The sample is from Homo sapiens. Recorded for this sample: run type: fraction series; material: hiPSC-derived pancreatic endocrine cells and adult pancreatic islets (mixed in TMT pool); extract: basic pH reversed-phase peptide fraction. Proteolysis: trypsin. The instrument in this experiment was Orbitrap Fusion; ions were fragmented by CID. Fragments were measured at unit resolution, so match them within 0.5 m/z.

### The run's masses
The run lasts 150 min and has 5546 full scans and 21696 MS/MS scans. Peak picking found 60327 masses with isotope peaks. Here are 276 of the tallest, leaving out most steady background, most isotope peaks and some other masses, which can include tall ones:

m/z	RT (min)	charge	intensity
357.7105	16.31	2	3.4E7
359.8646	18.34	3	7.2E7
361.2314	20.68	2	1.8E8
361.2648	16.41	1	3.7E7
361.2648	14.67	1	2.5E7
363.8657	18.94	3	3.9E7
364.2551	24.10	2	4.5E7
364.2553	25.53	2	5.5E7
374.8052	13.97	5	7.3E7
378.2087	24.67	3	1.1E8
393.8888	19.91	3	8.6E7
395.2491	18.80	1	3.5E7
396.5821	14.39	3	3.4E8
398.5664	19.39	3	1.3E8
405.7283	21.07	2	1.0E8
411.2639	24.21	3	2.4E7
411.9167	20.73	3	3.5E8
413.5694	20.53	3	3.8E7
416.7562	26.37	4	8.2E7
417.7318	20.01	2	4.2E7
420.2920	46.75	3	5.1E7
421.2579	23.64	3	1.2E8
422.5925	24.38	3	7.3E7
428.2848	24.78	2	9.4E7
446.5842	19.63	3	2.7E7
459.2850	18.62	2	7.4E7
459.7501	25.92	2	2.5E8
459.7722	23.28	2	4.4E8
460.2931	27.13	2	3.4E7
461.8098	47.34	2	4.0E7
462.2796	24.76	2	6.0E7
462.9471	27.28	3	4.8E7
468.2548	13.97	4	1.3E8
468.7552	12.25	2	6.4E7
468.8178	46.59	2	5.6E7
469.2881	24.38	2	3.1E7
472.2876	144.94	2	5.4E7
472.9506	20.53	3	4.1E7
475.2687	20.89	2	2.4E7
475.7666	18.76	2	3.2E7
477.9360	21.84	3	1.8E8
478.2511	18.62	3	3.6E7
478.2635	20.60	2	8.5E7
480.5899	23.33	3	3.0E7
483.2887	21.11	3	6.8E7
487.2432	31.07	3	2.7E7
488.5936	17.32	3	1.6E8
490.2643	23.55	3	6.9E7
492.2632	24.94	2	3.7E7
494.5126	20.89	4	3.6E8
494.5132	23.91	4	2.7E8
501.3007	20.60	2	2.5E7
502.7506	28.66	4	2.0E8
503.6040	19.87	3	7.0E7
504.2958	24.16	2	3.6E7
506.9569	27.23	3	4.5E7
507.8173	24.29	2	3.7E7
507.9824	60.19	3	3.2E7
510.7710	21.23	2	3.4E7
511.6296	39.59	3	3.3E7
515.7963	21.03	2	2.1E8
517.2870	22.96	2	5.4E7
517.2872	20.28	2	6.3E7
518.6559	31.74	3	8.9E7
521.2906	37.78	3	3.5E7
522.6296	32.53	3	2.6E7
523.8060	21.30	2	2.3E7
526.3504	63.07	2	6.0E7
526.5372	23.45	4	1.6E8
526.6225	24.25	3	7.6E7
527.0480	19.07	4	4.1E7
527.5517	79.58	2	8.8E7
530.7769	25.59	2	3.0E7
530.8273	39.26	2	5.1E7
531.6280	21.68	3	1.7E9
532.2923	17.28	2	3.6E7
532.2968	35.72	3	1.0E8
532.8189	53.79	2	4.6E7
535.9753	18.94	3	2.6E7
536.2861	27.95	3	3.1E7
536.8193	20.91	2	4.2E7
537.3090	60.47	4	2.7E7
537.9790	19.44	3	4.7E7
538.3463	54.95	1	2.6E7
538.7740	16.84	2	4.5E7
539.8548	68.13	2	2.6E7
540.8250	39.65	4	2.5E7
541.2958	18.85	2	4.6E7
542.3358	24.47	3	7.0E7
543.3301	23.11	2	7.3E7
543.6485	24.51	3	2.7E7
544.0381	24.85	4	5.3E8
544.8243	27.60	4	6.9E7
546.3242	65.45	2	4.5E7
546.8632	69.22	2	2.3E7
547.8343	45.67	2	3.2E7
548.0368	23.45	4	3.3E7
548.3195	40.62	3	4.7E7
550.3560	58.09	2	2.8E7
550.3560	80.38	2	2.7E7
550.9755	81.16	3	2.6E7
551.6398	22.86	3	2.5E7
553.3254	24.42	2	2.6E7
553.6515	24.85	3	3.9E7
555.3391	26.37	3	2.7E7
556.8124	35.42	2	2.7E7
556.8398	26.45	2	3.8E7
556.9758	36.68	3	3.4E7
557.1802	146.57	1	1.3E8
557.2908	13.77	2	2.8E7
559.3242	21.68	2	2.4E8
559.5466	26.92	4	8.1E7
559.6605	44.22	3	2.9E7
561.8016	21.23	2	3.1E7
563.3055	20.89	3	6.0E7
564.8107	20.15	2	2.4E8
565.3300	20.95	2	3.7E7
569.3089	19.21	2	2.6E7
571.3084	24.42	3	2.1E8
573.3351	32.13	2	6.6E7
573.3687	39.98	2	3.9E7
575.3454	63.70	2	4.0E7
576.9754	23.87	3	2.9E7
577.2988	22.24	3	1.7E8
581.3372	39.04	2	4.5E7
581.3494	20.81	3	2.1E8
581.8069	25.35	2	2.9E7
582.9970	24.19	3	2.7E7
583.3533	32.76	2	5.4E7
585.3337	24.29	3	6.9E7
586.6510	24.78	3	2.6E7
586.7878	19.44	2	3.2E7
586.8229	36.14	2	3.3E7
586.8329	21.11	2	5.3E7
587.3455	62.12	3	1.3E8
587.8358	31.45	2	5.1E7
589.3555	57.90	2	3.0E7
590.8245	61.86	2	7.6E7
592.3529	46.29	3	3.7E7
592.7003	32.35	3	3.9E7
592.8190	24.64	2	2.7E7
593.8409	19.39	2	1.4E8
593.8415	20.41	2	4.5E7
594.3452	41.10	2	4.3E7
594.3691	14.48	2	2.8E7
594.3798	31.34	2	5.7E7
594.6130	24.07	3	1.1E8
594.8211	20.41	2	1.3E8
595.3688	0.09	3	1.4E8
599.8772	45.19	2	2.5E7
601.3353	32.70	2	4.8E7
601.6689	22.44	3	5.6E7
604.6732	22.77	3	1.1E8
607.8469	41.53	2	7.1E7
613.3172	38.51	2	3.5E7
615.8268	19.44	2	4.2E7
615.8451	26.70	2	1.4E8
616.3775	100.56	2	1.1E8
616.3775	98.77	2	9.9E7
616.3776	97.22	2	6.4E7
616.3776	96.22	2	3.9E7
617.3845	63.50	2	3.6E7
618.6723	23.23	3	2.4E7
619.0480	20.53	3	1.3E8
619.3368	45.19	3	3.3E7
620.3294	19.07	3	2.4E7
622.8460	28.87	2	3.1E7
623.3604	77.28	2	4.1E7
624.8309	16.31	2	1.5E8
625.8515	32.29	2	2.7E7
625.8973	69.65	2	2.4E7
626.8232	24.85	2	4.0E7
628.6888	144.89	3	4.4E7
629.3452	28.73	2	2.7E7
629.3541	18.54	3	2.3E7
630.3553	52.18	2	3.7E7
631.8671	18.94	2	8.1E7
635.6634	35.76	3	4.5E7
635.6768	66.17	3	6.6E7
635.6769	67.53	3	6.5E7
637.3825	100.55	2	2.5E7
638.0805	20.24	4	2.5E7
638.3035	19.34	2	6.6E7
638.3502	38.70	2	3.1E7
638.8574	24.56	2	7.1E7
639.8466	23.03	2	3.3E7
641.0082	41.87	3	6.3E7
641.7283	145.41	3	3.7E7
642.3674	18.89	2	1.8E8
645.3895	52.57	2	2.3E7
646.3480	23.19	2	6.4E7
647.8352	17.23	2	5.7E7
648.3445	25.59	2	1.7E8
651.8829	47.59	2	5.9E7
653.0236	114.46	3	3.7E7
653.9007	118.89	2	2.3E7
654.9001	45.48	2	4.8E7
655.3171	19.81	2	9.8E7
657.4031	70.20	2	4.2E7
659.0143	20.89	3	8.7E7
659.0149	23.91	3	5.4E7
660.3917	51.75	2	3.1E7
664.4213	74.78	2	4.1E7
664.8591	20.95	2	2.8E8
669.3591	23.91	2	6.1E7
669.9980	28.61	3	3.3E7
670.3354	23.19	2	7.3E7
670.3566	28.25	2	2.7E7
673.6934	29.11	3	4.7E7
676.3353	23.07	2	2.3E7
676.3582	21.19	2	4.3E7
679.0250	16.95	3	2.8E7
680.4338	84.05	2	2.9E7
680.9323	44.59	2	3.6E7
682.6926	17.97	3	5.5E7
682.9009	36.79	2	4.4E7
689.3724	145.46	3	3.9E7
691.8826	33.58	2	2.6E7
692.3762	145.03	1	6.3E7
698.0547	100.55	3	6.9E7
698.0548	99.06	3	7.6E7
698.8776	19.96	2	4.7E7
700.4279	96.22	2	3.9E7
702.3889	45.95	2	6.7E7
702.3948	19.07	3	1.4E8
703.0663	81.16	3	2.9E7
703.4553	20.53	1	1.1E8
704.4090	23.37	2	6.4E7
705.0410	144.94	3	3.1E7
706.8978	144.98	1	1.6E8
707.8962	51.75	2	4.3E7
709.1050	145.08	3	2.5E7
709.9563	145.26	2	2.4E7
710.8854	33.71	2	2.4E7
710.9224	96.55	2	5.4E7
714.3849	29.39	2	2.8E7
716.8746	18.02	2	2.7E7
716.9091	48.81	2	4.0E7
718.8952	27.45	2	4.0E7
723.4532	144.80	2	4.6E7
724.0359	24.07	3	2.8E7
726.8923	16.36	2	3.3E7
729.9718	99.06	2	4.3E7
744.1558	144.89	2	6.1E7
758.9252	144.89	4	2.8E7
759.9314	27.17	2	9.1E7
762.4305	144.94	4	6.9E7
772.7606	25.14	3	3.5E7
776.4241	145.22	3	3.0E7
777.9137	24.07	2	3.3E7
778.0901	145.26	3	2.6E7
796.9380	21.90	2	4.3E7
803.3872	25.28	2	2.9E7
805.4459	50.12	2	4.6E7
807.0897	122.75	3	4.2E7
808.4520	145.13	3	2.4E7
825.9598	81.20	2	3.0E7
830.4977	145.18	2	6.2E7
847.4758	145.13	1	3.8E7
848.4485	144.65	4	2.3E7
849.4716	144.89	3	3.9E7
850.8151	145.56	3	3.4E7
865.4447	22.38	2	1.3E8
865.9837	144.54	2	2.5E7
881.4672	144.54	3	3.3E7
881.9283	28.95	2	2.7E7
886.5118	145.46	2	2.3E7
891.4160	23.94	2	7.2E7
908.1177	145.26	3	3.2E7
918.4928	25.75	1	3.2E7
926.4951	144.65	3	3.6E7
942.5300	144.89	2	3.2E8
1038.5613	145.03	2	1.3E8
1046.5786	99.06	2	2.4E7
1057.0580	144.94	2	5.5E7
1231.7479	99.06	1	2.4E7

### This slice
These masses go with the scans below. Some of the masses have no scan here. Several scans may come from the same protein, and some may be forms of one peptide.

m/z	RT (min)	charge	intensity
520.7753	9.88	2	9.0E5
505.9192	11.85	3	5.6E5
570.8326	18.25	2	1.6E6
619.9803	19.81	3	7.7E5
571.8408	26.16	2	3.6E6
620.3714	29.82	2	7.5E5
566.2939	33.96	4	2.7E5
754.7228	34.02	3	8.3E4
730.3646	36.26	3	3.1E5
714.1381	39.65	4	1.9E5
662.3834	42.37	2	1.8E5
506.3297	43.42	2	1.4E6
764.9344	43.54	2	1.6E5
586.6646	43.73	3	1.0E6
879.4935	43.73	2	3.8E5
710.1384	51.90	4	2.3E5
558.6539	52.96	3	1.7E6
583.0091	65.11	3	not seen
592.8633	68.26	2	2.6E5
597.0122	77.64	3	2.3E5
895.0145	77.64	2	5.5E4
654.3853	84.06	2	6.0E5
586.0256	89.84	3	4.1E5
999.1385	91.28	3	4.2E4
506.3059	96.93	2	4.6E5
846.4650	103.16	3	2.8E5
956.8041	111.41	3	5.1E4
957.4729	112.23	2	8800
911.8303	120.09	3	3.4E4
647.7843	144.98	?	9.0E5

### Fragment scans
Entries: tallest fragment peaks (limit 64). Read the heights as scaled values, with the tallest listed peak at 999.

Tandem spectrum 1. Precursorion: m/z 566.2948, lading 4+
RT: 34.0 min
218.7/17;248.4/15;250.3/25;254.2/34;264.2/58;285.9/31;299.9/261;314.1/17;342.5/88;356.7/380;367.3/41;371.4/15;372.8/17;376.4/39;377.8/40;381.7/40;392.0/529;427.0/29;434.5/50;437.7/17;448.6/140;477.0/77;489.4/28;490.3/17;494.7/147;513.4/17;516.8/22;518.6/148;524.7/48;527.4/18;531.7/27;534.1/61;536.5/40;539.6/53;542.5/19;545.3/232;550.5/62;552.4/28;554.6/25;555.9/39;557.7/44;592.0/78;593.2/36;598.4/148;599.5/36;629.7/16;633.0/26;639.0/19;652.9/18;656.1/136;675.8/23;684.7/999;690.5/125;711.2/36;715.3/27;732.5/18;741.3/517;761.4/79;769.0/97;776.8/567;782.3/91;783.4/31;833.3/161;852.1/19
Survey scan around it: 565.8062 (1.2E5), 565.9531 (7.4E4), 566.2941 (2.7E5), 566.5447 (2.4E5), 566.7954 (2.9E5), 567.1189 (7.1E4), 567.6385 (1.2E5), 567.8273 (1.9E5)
Peak labels: 715.3 -> y7; 656.1 -> y12²⁺; 684.7 -> y13²⁺; 741.3 -> y14²⁺; 494.7 -> y14³⁺; 776.8 -> y15²⁺; 833.3 -> y16²⁺; 367.3 -> b1; 598.4 -> b3; 299.9 -> b3²⁺; 356.7 -> b4²⁺; 782.3 -> b5; 392.0 -> b5²⁺; 448.6 -> b6²⁺; 599.5 -> b3 13C; 783.4 -> b5 13C
Interpretation: [TMT6plex]-HC[Carbamidomethyl]ALALGNC[Carbamidomethyl]ALHGGQAVQR
Confidence: very high, 99%
Not ruled out: nothing close

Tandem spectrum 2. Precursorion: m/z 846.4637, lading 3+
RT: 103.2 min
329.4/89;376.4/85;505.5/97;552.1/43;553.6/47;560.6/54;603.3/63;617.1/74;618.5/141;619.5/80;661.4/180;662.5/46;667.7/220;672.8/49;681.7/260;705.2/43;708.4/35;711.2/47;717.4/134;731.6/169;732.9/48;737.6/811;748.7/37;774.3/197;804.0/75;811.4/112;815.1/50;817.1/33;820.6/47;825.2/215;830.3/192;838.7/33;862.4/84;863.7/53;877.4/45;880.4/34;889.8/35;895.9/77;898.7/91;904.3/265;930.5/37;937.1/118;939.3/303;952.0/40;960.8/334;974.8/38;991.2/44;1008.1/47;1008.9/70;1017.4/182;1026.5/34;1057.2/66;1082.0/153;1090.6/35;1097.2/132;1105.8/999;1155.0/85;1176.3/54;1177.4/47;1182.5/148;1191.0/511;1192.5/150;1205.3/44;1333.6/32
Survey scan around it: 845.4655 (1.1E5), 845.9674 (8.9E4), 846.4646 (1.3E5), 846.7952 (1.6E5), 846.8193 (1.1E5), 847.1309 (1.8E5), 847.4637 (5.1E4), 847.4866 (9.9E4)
Peak labels: 376.4 -> y1; 505.5 -> y2; 618.5 -> y3; 731.6 -> y4; 1105.8 -> y7; 553.6 -> y7²⁺; 939.3 -> y12²⁺; 1097.2 -> y15²⁺; 661.4 -> b4; 560.6 -> b6²⁺; 617.1 -> b7²⁺; 681.7 -> b8²⁺; 774.3 -> b10²⁺; 838.7 -> b11²⁺; 904.3 -> b12²⁺; 960.8 -> b13²⁺; 1017.4 -> b14²⁺; 1082.0 -> b15²⁺; 974.8 -> y6-NH3; 1008.1 -> b14-H2O²⁺; 662.5 -> b4 13C
Interpretation: [TMT6plex]-DNSDK[TMT6plex]TLEANEMLLEK[TMT6plex]
Confidence: very high, 99%
Not ruled out: nothing close

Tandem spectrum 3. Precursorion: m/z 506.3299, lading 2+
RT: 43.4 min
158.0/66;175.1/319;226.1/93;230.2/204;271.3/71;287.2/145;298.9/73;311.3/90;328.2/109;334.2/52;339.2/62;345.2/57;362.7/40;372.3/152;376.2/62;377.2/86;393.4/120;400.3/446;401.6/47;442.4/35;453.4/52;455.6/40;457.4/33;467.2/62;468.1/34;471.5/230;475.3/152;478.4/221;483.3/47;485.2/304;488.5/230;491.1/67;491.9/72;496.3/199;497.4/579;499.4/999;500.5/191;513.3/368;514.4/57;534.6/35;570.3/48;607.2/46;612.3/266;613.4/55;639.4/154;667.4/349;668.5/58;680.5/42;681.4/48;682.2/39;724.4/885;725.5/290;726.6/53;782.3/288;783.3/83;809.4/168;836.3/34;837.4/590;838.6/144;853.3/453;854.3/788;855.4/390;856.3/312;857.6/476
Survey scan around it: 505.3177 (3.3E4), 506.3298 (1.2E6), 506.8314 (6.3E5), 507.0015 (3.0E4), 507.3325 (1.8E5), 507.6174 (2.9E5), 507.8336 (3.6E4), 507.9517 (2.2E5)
Peak labels: 175.1 -> y1; 345.2 -> y3; 513.3 -> y5; 612.3 -> y6; 725.5 -> y7; 287.2 -> b1; 400.3 -> b2; 499.4 -> b3; 667.4 -> b5; 724.4 -> b6; 158.0 -> y1-NH3; 271.3 -> y2-NH3; 328.2 -> y3-NH3; 496.3 -> y5-NH3; 372.3 -> a2; 497.4 -> prec-H2O²⁺; 500.5 -> b3 13C; 514.4 -> y5 13C; 613.4 -> y6 13C; 668.5 -> b5 13C; 726.6 -> y7 13C
Interpretation: [TMT6plex]-GLVPAGIR
Confidence: very high, 99%
Not ruled out: nothing close

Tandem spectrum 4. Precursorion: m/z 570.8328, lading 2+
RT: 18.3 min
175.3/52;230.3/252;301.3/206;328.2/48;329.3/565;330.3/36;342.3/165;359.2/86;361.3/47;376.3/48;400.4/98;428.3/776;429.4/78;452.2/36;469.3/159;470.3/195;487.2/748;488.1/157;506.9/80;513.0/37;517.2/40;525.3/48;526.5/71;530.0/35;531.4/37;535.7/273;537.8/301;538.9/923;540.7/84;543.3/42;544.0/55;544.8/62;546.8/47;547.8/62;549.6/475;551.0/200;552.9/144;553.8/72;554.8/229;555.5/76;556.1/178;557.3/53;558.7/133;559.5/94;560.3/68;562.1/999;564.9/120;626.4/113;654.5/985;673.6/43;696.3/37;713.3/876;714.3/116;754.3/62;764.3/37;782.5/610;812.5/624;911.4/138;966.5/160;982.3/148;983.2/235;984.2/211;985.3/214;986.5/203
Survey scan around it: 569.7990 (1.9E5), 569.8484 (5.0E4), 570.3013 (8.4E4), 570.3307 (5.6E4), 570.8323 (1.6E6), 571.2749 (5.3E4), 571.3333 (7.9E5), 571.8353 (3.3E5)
Peak labels: 175.3 -> y1; 359.2 -> y3; 487.2 -> y4; 713.3 -> y6; 812.5 -> y7; 329.3 -> b1; 428.3 -> b2; 525.3 -> b3; 654.5 -> b4; 782.5 -> b5; 966.5 -> b7; 342.3 -> y3-NH3; 469.3 -> y4-H2O; 470.3 -> y4-NH3; 696.3 -> y6-NH3; 301.3 -> a1; 400.4 -> a2; 626.4 -> a4; 562.1 -> prec-H2O²⁺; 429.4 -> b2 13C; 488.1 -> y4 13C; 714.3 -> y6 13C
Interpretation: [TMT6plex]-VVPEQPSR
Confidence: very high, 99%
Not ruled out: nothing close

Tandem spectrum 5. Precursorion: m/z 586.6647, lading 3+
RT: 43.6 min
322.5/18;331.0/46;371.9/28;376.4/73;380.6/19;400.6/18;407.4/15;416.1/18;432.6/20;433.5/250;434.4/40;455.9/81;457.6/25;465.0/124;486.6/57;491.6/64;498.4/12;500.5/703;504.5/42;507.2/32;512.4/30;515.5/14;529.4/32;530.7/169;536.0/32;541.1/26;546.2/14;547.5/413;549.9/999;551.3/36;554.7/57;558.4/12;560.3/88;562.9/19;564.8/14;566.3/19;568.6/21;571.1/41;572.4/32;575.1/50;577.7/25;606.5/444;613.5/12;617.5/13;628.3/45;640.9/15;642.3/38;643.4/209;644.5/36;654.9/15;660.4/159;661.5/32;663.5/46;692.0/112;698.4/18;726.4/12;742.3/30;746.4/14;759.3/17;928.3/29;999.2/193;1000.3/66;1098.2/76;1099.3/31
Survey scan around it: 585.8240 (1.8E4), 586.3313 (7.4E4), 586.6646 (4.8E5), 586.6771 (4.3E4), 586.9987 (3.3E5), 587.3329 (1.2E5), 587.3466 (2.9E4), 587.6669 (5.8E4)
Peak labels: 376.4 -> y1; 433.5 -> y2; 547.5 -> y3; 660.4 -> y4; 331.0 -> y4²⁺; 530.7 -> y8²⁺; 486.6 -> b2; 465.0 -> b6²⁺; 500.5 -> b7²⁺; 549.9 -> b8²⁺; 606.5 -> b9²⁺; 663.5 -> b10²⁺; 529.4 -> y3-H2O; 643.4 -> y4-NH3; 455.9 -> b6-H2O²⁺; 692.0 -> b11²⁺ or y11-H2O²⁺; 434.4 -> y2 13C; 644.5 -> y4-NH3 13C; 661.5 -> y4 13C
Interpretation: [TMT6plex]-QQPDTEAVLNGK[TMT6plex]
Confidence: very high, 99%
Not ruled out: nothing close

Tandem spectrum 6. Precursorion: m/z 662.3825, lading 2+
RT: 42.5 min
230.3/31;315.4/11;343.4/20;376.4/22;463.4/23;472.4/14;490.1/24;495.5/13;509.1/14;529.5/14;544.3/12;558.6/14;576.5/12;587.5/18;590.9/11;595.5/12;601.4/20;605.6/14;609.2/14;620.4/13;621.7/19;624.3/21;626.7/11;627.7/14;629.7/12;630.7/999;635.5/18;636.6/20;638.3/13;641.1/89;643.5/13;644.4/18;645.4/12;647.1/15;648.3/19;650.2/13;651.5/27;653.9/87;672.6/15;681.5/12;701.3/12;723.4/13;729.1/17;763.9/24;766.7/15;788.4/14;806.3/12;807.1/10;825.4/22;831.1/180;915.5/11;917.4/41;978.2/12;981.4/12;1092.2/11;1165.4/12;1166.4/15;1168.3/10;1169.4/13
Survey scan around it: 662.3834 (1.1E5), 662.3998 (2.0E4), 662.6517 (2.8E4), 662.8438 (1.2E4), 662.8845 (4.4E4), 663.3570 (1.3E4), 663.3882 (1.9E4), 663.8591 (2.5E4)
Peak labels: 376.4 -> y1; 463.4 -> y2; 343.4 -> b1
Interpretation: [TMT6plex]-IEEM[Oxidation]LSK[TMT6plex]
Confidence: high, 90%
Not ruled out: nothing close

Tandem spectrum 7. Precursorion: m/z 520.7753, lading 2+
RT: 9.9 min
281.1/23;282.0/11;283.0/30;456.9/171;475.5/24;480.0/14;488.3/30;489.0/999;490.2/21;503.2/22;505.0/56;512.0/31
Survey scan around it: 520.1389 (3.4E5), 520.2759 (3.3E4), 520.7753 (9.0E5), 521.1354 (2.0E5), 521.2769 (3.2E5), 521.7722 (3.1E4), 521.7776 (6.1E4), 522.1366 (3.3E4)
Peak labels: 488.3 -> y4-H2O
Interpretation: [TMT6plex]-M[Oxidation]TGM[Oxidation]ALR
Confidence: low, 60%
Not ruled out: other [low, 40%]

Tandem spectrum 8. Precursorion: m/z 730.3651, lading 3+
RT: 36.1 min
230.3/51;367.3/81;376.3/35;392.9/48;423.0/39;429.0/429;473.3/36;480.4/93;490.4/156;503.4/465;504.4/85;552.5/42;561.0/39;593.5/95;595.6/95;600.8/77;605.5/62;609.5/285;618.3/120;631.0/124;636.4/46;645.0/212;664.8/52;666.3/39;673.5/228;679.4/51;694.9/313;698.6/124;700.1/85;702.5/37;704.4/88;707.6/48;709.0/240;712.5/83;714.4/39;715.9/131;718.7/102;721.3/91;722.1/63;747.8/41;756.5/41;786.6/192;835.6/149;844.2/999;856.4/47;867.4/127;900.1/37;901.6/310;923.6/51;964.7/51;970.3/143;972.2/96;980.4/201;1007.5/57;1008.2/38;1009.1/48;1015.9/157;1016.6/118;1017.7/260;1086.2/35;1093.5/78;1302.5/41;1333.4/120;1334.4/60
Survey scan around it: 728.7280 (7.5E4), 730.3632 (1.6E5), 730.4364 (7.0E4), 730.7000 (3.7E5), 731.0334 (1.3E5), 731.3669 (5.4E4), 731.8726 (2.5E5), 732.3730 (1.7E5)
Peak labels: 503.4 -> y4; 618.3 -> y5; 844.2 -> y7; 901.6 -> y8; 972.2 -> y9; 1333.4 -> y12; 867.4 -> y15²⁺; 856.4 -> b5; 429.0 -> b5²⁺; 552.5 -> b7²⁺; 609.5 -> b8²⁺; 645.0 -> b9²⁺; 673.5 -> b10²⁺; 786.6 -> b12²⁺; 964.7 -> b15²⁺; 715.9 -> y13-H2O²⁺; 504.4 -> y4 13C; 1334.4 -> y12 13C
Interpretation: [TMT6plex]-LLREDSC[Carbamidomethyl]NAGPEDIQSR
Confidence: very high, 99%
Not ruled out: nothing close

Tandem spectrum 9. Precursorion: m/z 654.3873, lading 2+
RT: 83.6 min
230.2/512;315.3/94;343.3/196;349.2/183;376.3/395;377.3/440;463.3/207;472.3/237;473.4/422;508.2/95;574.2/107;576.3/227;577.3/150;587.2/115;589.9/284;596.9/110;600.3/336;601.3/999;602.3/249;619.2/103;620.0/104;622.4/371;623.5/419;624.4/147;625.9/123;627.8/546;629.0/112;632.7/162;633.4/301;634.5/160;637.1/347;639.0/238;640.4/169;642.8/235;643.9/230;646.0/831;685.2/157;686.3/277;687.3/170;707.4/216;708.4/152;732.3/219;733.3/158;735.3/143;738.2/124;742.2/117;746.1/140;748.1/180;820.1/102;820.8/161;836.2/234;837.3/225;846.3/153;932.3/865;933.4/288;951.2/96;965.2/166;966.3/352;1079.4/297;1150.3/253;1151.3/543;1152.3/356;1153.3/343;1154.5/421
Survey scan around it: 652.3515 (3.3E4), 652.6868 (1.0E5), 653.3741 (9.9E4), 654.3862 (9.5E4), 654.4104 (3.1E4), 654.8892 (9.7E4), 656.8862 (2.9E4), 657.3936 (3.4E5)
Relative to scan 6, the neutral mass is about 15.99 Da lighter. Shared peaks include scan 6's b1, y1 and y2.
Peak labels: 376.3 -> y1; 463.3 -> y2; 576.3 -> y3; 707.4 -> y4; 343.3 -> b1; 472.3 -> b2; 601.3 -> b3; 732.3 -> b4; 932.3 -> b6; 315.3 -> a1; 602.3 -> b3 13C; 933.4 -> b6 13C
Interpretation: [TMT6plex]-IEEMLSK[TMT6plex]
Confidence: very high, 99%
Not ruled out: nothing close

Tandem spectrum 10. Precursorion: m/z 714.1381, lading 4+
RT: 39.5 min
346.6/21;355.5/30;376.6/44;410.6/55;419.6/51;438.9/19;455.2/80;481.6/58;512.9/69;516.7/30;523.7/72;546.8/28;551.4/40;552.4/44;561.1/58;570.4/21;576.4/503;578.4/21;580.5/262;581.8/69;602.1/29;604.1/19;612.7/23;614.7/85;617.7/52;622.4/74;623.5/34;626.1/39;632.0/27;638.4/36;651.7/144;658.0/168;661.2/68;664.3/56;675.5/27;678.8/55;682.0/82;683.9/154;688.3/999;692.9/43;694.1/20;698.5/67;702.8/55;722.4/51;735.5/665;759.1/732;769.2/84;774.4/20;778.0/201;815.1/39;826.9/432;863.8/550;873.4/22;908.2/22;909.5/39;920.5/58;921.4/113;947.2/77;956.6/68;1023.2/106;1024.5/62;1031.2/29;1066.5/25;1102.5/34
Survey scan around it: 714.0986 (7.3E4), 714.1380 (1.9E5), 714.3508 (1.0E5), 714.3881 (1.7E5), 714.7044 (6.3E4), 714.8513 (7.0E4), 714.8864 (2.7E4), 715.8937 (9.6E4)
Peak labels: 376.6 -> y1; 523.7 -> y2; 580.5 -> y3; 651.7 -> y4; 602.1 -> y11²⁺; 683.9 -> b8²⁺; 769.2 -> b10²⁺; 826.9 -> b11²⁺; 1102.5 -> b18²⁺; 735.5 -> b18³⁺; 759.1 -> b19³⁺; 778.0 -> b20³⁺
Interpretation: [TMT6plex]-GSK[TMT6plex]PC[Carbamidomethyl]HIQAVDPSGPAAAAGM[Oxidation]K[TMT6plex]
Confidence: very high, 99%
Not ruled out: nothing close

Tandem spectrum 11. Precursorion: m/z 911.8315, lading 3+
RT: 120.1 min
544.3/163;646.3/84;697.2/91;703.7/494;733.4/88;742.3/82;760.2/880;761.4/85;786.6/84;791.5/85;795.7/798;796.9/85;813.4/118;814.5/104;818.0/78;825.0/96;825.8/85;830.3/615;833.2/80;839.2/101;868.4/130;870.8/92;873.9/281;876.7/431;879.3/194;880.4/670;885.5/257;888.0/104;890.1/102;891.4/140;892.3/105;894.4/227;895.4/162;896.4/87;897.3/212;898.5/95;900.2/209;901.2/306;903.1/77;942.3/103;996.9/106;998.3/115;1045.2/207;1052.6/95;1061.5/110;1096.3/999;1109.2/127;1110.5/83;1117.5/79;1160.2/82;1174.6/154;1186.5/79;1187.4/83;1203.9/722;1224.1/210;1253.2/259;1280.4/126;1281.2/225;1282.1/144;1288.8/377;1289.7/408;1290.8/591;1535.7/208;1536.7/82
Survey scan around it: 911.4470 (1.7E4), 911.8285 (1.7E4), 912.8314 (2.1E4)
Peak labels: 646.3 -> y5; 996.9 -> y15²⁺; 544.3 -> b3; 742.3 -> b5; 813.4 -> b6; 942.3 -> b7; 1110.5 -> b16²⁺; 1224.1 -> b18²⁺; 1280.4 -> b19²⁺; 1052.6 -> b8-H2O
Interpretation: [TMT6plex]-VSQPTAEQAQAFK[TMT6plex]NEMQVLR
Confidence: high, 90%
Not ruled out: nothing close

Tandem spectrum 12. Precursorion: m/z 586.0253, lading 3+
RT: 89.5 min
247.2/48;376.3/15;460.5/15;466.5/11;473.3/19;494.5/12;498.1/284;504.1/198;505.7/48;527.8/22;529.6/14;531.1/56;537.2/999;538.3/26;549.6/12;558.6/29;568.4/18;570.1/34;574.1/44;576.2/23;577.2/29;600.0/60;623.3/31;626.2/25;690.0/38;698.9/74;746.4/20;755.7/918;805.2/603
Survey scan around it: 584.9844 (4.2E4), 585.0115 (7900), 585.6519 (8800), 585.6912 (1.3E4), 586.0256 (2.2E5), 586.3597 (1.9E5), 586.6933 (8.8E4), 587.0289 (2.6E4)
Peak labels: none
Interpretation: unknown

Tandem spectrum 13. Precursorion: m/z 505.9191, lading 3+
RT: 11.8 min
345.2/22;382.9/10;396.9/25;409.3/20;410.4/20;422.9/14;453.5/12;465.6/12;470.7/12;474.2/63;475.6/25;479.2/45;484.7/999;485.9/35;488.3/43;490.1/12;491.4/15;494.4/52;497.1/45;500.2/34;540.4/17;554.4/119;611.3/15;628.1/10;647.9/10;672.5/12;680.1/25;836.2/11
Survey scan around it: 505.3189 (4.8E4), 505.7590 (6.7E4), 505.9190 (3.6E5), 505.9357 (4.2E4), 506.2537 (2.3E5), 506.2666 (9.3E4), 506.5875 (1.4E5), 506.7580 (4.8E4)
Peak labels: 409.3 -> y3; 484.7 -> y8²⁺; 396.9 -> b4²⁺; 497.1 -> b6²⁺; 554.4 -> b7²⁺; 500.2 -> prec-H2O³⁺
Interpretation: [TMT6plex]-YRNELSDM[Oxidation]SR
Confidence: very high, 98%
Not ruled out: nothing close

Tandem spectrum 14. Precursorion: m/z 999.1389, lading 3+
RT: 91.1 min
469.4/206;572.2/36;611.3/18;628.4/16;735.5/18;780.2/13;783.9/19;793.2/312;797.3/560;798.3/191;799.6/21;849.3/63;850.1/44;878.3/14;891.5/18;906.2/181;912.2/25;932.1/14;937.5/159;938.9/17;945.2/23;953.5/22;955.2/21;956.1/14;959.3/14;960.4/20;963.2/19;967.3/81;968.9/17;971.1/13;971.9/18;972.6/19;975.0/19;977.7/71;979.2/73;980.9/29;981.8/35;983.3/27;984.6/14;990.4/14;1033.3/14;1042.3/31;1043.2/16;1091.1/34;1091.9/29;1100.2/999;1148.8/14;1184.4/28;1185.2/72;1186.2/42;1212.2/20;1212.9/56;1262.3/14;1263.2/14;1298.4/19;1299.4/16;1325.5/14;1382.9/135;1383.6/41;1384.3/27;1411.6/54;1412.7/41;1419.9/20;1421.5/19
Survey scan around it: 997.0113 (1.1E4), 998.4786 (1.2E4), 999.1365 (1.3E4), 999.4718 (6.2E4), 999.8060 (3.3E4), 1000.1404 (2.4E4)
Peak labels: 572.2 -> y5; 797.3 -> y7; 912.2 -> y8; 1411.6 -> y12; 1184.4 -> y21²⁺; 937.5 -> b6; 469.4 -> b6²⁺; 793.2 -> b12²⁺; 849.3 -> b13²⁺; 906.2 -> b14²⁺; 1042.3 -> b16²⁺; 1100.2 -> b17²⁺; 1382.9 -> b22²⁺; 1091.1 -> b17-H2O²⁺; 798.3 -> y7 13C; 1412.7 -> y12 13C
Interpretation: [TMT6plex]-NRQPPDSGPMC[Carbamidomethyl]DLLWSDPQPQN[Deamidated]GR
Confidence: high, 90%
Not ruled out: [TMT6plex]-NRQPPDSGPMC[Carbamidomethyl]DLLWSDPQPQ[Deamidated]NGR [very low, 5%]
The site of the modification is ambiguous.

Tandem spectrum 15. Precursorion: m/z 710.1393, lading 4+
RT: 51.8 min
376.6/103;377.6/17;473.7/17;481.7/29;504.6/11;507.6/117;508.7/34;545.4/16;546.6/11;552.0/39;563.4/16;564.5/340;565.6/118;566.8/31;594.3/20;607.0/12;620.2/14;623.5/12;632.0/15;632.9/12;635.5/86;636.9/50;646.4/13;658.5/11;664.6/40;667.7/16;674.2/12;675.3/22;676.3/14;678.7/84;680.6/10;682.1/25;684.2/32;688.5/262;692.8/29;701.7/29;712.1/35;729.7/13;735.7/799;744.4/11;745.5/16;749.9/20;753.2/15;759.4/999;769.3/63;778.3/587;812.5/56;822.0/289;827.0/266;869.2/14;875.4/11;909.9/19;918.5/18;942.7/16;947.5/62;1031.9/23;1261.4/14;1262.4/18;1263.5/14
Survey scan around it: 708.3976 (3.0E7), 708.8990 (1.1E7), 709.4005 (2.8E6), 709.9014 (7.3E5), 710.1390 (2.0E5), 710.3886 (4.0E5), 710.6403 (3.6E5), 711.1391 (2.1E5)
Relative to scan 10, the neutral mass is about 16.00 Da lighter. The peaks in common include that scan's b8²⁺, b10²⁺ and y1. Shifted by that mass: scan 10's y2 to 507.6, y3 to 564.5, y4 to 635.5.
Peak labels: 376.6 -> y1; 507.6 -> y2; 564.5 -> y3; 635.5 -> y4; 684.2 -> b8²⁺; 769.3 -> b10²⁺; 947.5 -> b14²⁺; 688.5 -> y5-H2O; 377.6 -> y1 13C; 508.7 -> y2 13C; 565.6 -> y3 13C
Interpretation: [TMT6plex]-GSK[TMT6plex]PC[Carbamidomethyl]HIQAVDPSGPAAAAGMK[TMT6plex]
Confidence: very high, 99%
Not ruled out: nothing close

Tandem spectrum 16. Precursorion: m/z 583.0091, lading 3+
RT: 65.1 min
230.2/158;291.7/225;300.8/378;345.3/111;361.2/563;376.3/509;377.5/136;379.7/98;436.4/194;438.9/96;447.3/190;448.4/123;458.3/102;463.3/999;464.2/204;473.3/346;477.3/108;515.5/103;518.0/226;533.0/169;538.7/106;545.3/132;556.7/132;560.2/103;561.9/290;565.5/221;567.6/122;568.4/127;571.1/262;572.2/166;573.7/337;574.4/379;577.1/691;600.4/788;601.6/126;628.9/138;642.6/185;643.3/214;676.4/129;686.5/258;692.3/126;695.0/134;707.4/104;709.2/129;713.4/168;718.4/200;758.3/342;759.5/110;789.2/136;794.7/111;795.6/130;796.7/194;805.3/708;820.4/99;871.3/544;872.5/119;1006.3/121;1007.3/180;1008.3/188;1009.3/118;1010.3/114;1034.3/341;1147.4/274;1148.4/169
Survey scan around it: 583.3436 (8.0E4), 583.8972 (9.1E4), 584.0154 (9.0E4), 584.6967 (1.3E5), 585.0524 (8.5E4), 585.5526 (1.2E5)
Peak labels: 376.3 -> y1; 463.3 -> y2; 600.4 -> y3; 300.8 -> y3²⁺; 713.4 -> y4; 438.9 -> y5²⁺; 695.0 -> y11²⁺; 758.3 -> b6; 379.7 -> b6²⁺; 871.3 -> b7; 436.4 -> b7²⁺; 1034.3 -> b8; 518.0 -> b8²⁺; 1147.4 -> b9; 574.4 -> b9²⁺; 642.6 -> b10²⁺; 577.1 -> prec-H2O³⁺; 377.5 -> y1 13C; 464.2 -> y2 13C; 872.5 -> b7 13C; 1148.4 -> b9 13C
Interpretation: [TMT6plex]-ELGTAGLYLHSK[TMT6plex]
Confidence: very high, 99%
Not ruled out: nothing close

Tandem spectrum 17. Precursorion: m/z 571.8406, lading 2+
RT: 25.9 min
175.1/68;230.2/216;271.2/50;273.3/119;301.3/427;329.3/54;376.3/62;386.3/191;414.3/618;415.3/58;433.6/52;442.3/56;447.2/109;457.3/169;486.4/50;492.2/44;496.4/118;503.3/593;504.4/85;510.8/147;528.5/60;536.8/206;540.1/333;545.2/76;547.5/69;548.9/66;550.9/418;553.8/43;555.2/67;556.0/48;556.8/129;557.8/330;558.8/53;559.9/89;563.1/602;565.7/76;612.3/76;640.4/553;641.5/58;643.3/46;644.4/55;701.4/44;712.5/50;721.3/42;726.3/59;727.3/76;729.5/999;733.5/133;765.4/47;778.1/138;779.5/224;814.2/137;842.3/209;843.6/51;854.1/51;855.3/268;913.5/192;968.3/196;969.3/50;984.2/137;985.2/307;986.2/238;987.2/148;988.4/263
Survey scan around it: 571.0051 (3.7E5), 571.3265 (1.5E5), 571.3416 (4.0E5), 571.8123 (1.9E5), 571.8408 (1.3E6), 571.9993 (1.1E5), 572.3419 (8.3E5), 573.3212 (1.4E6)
Peak labels: 175.1 -> y1; 503.3 -> y4; 729.5 -> y6; 842.3 -> y7; 301.3 -> b1; 414.3 -> b2; 640.4 -> b4; 727.3 -> b5; 855.3 -> b6; 271.2 -> y2-NH3; 486.4 -> y4-NH3; 712.5 -> y6-NH3; 273.3 -> a1; 386.3 -> a2; 563.1 -> prec-H2O²⁺; 415.3 -> b2 13C; 504.4 -> y4 13C; 641.5 -> b4 13C
Interpretation: [TMT6plex]-AIPESQIR
Confidence: very high, 99%
Not ruled out: nothing close

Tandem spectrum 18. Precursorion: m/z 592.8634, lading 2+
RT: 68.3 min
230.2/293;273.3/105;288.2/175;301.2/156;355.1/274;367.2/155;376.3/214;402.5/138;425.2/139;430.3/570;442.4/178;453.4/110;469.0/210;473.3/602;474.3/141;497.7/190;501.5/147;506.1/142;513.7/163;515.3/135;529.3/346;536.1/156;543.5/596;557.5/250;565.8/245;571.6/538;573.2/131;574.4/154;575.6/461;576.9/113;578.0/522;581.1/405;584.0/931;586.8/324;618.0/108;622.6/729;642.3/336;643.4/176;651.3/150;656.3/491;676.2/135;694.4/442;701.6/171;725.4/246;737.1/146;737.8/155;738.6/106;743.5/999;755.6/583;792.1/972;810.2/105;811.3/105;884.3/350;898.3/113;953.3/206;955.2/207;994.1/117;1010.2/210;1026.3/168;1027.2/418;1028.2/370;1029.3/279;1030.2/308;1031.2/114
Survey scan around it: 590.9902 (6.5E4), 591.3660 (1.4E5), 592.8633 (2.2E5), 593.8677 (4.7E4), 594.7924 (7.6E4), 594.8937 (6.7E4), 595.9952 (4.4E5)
Peak labels: 442.4 -> y4; 529.3 -> y5; 642.3 -> y6; 755.6 -> y7; 884.3 -> y8; 301.2 -> b1; 430.3 -> b2; 543.5 -> b3; 656.3 -> b4; 743.5 -> b5; 425.2 -> y4-NH3; 725.4 -> b5-H2O; 273.3 -> a1; 515.3 -> a3; 584.0 -> prec-H2O²⁺; 643.4 -> y6 13C
Interpretation: [TMT6plex]-AEILSPLGR
Confidence: very high, 99%
Not ruled out: nothing close

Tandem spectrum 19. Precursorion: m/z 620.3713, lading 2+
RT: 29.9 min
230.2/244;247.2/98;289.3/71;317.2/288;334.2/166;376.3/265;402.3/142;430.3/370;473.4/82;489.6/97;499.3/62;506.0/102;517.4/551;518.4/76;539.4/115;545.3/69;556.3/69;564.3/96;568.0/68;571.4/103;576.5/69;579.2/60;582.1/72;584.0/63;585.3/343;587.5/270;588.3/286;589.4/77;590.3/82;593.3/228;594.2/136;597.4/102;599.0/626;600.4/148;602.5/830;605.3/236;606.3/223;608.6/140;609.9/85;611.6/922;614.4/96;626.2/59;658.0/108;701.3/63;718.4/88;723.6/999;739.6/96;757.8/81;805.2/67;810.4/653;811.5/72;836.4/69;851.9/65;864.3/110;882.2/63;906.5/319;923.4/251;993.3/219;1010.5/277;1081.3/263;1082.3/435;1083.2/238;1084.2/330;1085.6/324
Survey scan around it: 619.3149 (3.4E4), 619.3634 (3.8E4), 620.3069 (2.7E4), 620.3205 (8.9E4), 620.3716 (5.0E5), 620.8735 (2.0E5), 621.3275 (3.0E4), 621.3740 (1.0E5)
Peak labels: 376.3 -> y1; 539.4 -> y2; 626.2 -> y3; 723.6 -> y4; 810.4 -> y5; 317.2 -> b1; 430.3 -> b2; 517.4 -> b3; 614.4 -> b4; 701.3 -> b5; 906.5 -> y6-NH3; 499.3 -> b3-H2O; 289.3 -> a1; 402.3 -> a2; 611.6 -> prec-H2O²⁺; 518.4 -> b3 13C; 811.5 -> y5 13C
Interpretation: [TMT6plex]-SISPSYK[TMT6plex]
Confidence: very high, 99%
Not ruled out: nothing close

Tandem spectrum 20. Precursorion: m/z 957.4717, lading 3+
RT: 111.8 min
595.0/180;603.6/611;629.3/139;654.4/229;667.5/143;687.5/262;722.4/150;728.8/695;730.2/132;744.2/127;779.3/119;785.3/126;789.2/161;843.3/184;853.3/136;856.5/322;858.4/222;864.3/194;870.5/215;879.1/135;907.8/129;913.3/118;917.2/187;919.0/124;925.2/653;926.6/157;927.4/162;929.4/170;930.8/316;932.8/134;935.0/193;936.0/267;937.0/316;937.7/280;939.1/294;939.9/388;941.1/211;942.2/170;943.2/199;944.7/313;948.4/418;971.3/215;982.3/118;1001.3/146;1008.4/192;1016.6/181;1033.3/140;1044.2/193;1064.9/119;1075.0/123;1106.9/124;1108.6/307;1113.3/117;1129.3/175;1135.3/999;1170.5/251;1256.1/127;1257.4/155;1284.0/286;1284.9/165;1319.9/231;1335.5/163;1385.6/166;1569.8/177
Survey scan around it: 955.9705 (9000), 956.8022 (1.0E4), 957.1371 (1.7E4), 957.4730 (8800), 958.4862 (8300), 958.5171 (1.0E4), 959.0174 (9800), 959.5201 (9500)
Peak labels: 654.4 -> y6; 1033.3 -> y18²⁺; 1113.3 -> y19²⁺; 603.6 -> b8²⁺; 667.5 -> b9²⁺; 789.2 -> b11²⁺; 870.5 -> b12²⁺; 1008.4 -> b14²⁺; 1044.2 -> b15²⁺; 843.3 -> b5-H2O; 935.0 -> b13-H2O²⁺
Interpretation: [TMT6plex]-EREC[Carbamidomethyl]GQTDQWGYFEAQPVLVAR as its M+2 isotope
Confidence: moderate, 75%
Not ruled out: other [very low, 25%]

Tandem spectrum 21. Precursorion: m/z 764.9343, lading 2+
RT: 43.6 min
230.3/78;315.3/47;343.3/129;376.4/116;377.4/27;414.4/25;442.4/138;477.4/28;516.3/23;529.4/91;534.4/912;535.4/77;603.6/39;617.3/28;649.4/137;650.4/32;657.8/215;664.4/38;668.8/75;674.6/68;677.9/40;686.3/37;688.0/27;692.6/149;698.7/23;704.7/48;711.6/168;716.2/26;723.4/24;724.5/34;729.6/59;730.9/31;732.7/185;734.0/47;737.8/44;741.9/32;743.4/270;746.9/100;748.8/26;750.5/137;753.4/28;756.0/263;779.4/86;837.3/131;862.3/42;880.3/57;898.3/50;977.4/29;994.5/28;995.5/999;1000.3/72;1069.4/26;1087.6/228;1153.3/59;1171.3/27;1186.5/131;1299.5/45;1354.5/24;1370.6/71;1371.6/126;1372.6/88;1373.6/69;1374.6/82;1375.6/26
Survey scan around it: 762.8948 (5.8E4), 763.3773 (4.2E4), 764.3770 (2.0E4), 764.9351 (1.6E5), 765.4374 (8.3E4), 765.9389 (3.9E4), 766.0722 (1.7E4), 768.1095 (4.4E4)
Peak labels: 376.4 -> y1; 477.4 -> y2; 534.4 -> y3; 649.4 -> y4; 750.5 -> y5; 837.3 -> y6; 1087.6 -> y8; 1186.5 -> y9; 343.3 -> b1; 442.4 -> b2; 529.4 -> b3; 692.6 -> b4; 779.4 -> b5; 880.3 -> b6; 995.5 -> b7; 516.3 -> y3-H2O; 674.6 -> b4-H2O; 315.3 -> a1; 414.4 -> a2; 664.4 -> a4; 756.0 -> prec-H2O²⁺; 377.4 -> y1 13C; 535.4 -> y3 13C; 650.4 -> y4 13C
Interpretation: [TMT6plex]-LVSYSTN[Deamidated]GTK[TMT6plex]
Confidence: very high, 99%
Not ruled out: nothing close

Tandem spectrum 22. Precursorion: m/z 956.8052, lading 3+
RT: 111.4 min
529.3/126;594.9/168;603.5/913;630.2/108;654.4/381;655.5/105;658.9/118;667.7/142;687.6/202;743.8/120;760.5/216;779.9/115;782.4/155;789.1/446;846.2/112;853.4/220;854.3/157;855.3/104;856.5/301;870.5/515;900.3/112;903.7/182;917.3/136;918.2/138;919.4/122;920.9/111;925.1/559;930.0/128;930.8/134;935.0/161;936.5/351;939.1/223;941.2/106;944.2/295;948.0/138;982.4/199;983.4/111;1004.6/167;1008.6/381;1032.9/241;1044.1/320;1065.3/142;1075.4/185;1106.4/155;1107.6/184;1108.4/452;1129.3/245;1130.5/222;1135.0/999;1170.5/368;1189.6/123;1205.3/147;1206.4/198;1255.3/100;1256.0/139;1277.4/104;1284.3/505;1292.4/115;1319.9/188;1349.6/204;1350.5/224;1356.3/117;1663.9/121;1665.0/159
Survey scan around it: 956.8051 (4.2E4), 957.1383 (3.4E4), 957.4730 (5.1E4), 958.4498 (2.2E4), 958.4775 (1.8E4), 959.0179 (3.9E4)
Peak labels: 654.4 -> y6; 782.4 -> y7; 853.4 -> y8; 982.4 -> y9; 1129.3 -> y10; 1292.4 -> y11; 1349.6 -> y12; 1004.6 -> y17²⁺; 1032.9 -> y18²⁺; 1256.0 -> y21²⁺; 1205.3 -> b8; 603.5 -> b8²⁺; 760.5 -> b10²⁺; 789.1 -> b11²⁺; 870.5 -> b12²⁺; 944.2 -> b13²⁺; 1008.6 -> b14²⁺; 1044.1 -> b15²⁺; 1108.4 -> b16²⁺; 1206.4 -> b18²⁺; 779.9 -> b11-H2O²⁺; 935.0 -> b13-H2O²⁺; 655.5 -> y6 13C; 983.4 -> y9 13C; 1130.5 -> y10 13C
Interpretation: [TMT6plex]-EREC[Carbamidomethyl]GQTDQWGYFEAQPVLVAR
Confidence: very high, 99%
Not ruled out: nothing close

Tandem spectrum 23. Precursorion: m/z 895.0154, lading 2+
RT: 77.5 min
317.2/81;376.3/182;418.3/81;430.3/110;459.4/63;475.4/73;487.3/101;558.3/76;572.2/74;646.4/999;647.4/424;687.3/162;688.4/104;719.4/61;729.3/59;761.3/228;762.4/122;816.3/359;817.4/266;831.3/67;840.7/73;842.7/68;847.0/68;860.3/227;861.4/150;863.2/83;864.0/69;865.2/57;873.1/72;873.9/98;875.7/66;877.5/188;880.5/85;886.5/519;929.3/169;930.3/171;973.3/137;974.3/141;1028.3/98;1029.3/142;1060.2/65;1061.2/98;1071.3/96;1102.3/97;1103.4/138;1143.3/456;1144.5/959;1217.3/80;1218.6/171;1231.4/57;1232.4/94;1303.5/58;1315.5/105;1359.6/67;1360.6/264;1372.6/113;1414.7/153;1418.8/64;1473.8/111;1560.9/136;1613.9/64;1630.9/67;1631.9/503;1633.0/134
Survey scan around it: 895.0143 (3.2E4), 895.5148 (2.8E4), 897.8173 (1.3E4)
Peak labels: 376.3 -> y1; 475.4 -> y2; 646.4 -> y4; 761.3 -> y5; 860.3 -> y6; 973.3 -> y7; 1102.3 -> y8; 1231.4 -> y9; 1359.6 -> y11; 317.2 -> b1; 430.3 -> b2; 558.3 -> b4; 687.3 -> b5; 816.3 -> b6; 929.3 -> b7; 1028.3 -> b8; 1143.3 -> b9; 572.2 -> y3-NH3; 459.4 -> a3; 487.3 -> b3 or y7²⁺; 647.4 -> y4 13C; 762.4 -> y5 13C; 861.4 -> y6 13C
Interpretation: [TMT6plex]-SIGAEEIVDGNVK[TMT6plex]
Confidence: high, 90%
Not ruled out: nothing close

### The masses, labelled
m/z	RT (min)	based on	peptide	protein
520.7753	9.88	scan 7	[TMT6plex]-M[Oxidation]TGM[Oxidation]ALR (uncertain)	SLC25A10, if the peptide is right
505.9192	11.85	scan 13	[TMT6plex]-YRNELSDM[Oxidation]SR	HIP1
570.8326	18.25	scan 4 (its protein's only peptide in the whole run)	[TMT6plex]-VVPEQPSR	TGOLN2 (rests on one peptide)
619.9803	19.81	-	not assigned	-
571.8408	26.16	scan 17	[TMT6plex]-AIPESQIR	GEMIN4
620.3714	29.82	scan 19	[TMT6plex]-SISPSYK[TMT6plex]	TTC13
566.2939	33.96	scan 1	[TMT6plex]-HC[Carbamidomethyl]ALALGNC[Carbamidomethyl]ALHGGQAVQR	SARM1
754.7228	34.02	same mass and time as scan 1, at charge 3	[TMT6plex]-HC[Carbamidomethyl]ALALGNC[Carbamidomethyl]ALHGGQAVQR	SARM1
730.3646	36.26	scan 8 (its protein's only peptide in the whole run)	[TMT6plex]-LLREDSC[Carbamidomethyl]NAGPEDIQSR	MKLN1 (rests on one peptide)
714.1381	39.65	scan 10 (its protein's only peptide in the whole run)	[TMT6plex]-GSK[TMT6plex]PC[Carbamidomethyl]HIQAVDPSGPAAAAGM[Oxidation]K[TMT6plex]	DEPTOR (rests on one peptide)
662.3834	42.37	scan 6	[TMT6plex]-IEEM[Oxidation]LSK[TMT6plex]	HIP1
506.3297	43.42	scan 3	[TMT6plex]-GLVPAGIR	SLC25A10
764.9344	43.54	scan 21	[TMT6plex]-LVSYSTN[Deamidated]GTK[TMT6plex]	SARM1
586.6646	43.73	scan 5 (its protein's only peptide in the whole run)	[TMT6plex]-QQPDTEAVLNGK[TMT6plex]	CLNS1A (rests on one peptide)
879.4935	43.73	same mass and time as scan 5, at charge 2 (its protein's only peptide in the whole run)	[TMT6plex]-QQPDTEAVLNGK[TMT6plex]	CLNS1A (rests on one peptide)
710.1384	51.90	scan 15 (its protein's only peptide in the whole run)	[TMT6plex]-GSK[TMT6plex]PC[Carbamidomethyl]HIQAVDPSGPAAAAGMK[TMT6plex]	DEPTOR (rests on one peptide)
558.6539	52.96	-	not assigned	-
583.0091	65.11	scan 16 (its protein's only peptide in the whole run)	[TMT6plex]-ELGTAGLYLHSK[TMT6plex]	MAP4 (rests on one peptide)
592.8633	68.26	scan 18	[TMT6plex]-AEILSPLGR	TTC13
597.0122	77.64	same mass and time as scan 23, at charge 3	[TMT6plex]-SIGAEEIVDGNVK[TMT6plex]	ACTN1 (or a close relative)
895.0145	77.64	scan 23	[TMT6plex]-SIGAEEIVDGNVK[TMT6plex]	ACTN1 (or a close relative)
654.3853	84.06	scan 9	[TMT6plex]-IEEMLSK[TMT6plex]	HIP1
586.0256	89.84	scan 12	not assigned	-
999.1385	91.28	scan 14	[TMT6plex]-NRQPPDSGPMC[Carbamidomethyl]DLLWSDPQPQN[Deamidated]GR (site uncertain)	PPP5C
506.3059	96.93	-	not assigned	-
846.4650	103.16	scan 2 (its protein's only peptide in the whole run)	[TMT6plex]-DNSDK[TMT6plex]TLEANEMLLEK[TMT6plex]	PDE4DIP (rests on one peptide)
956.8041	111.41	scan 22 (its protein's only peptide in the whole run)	[TMT6plex]-EREC[Carbamidomethyl]GQTDQWGYFEAQPVLVAR	CLDN23 (rests on one peptide)
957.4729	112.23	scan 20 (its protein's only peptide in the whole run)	[TMT6plex]-EREC[Carbamidomethyl]GQTDQWGYFEAQPVLVAR as its M+2 isotope (uncertain)	CLDN23, if the peptide is right (rests on one peptide)
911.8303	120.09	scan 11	[TMT6plex]-VSQPTAEQAQAFK[TMT6plex]NEMQVLR	ARAF
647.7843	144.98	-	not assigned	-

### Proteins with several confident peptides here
- Scans 1 and 21: 2 peptides of NAD(+) hydrolase SARM1 (SARM1, Q6SZW1). These scans cover residues 225-243 and 377-386 of its 724 residues.
- Scans 6, 9 and 13: 2 peptides of Huntingtin-interacting protein 1 (HIP1, O00291). These scans cover residues 117-126 and 801-807 of its 1037 residues.
- Scans 18 and 19: 2 peptides of Tetratricopeptide repeat protein 13 (TTC13, Q8NBP0). These scans cover residues 223-231 and 823-829 of its 860 residues.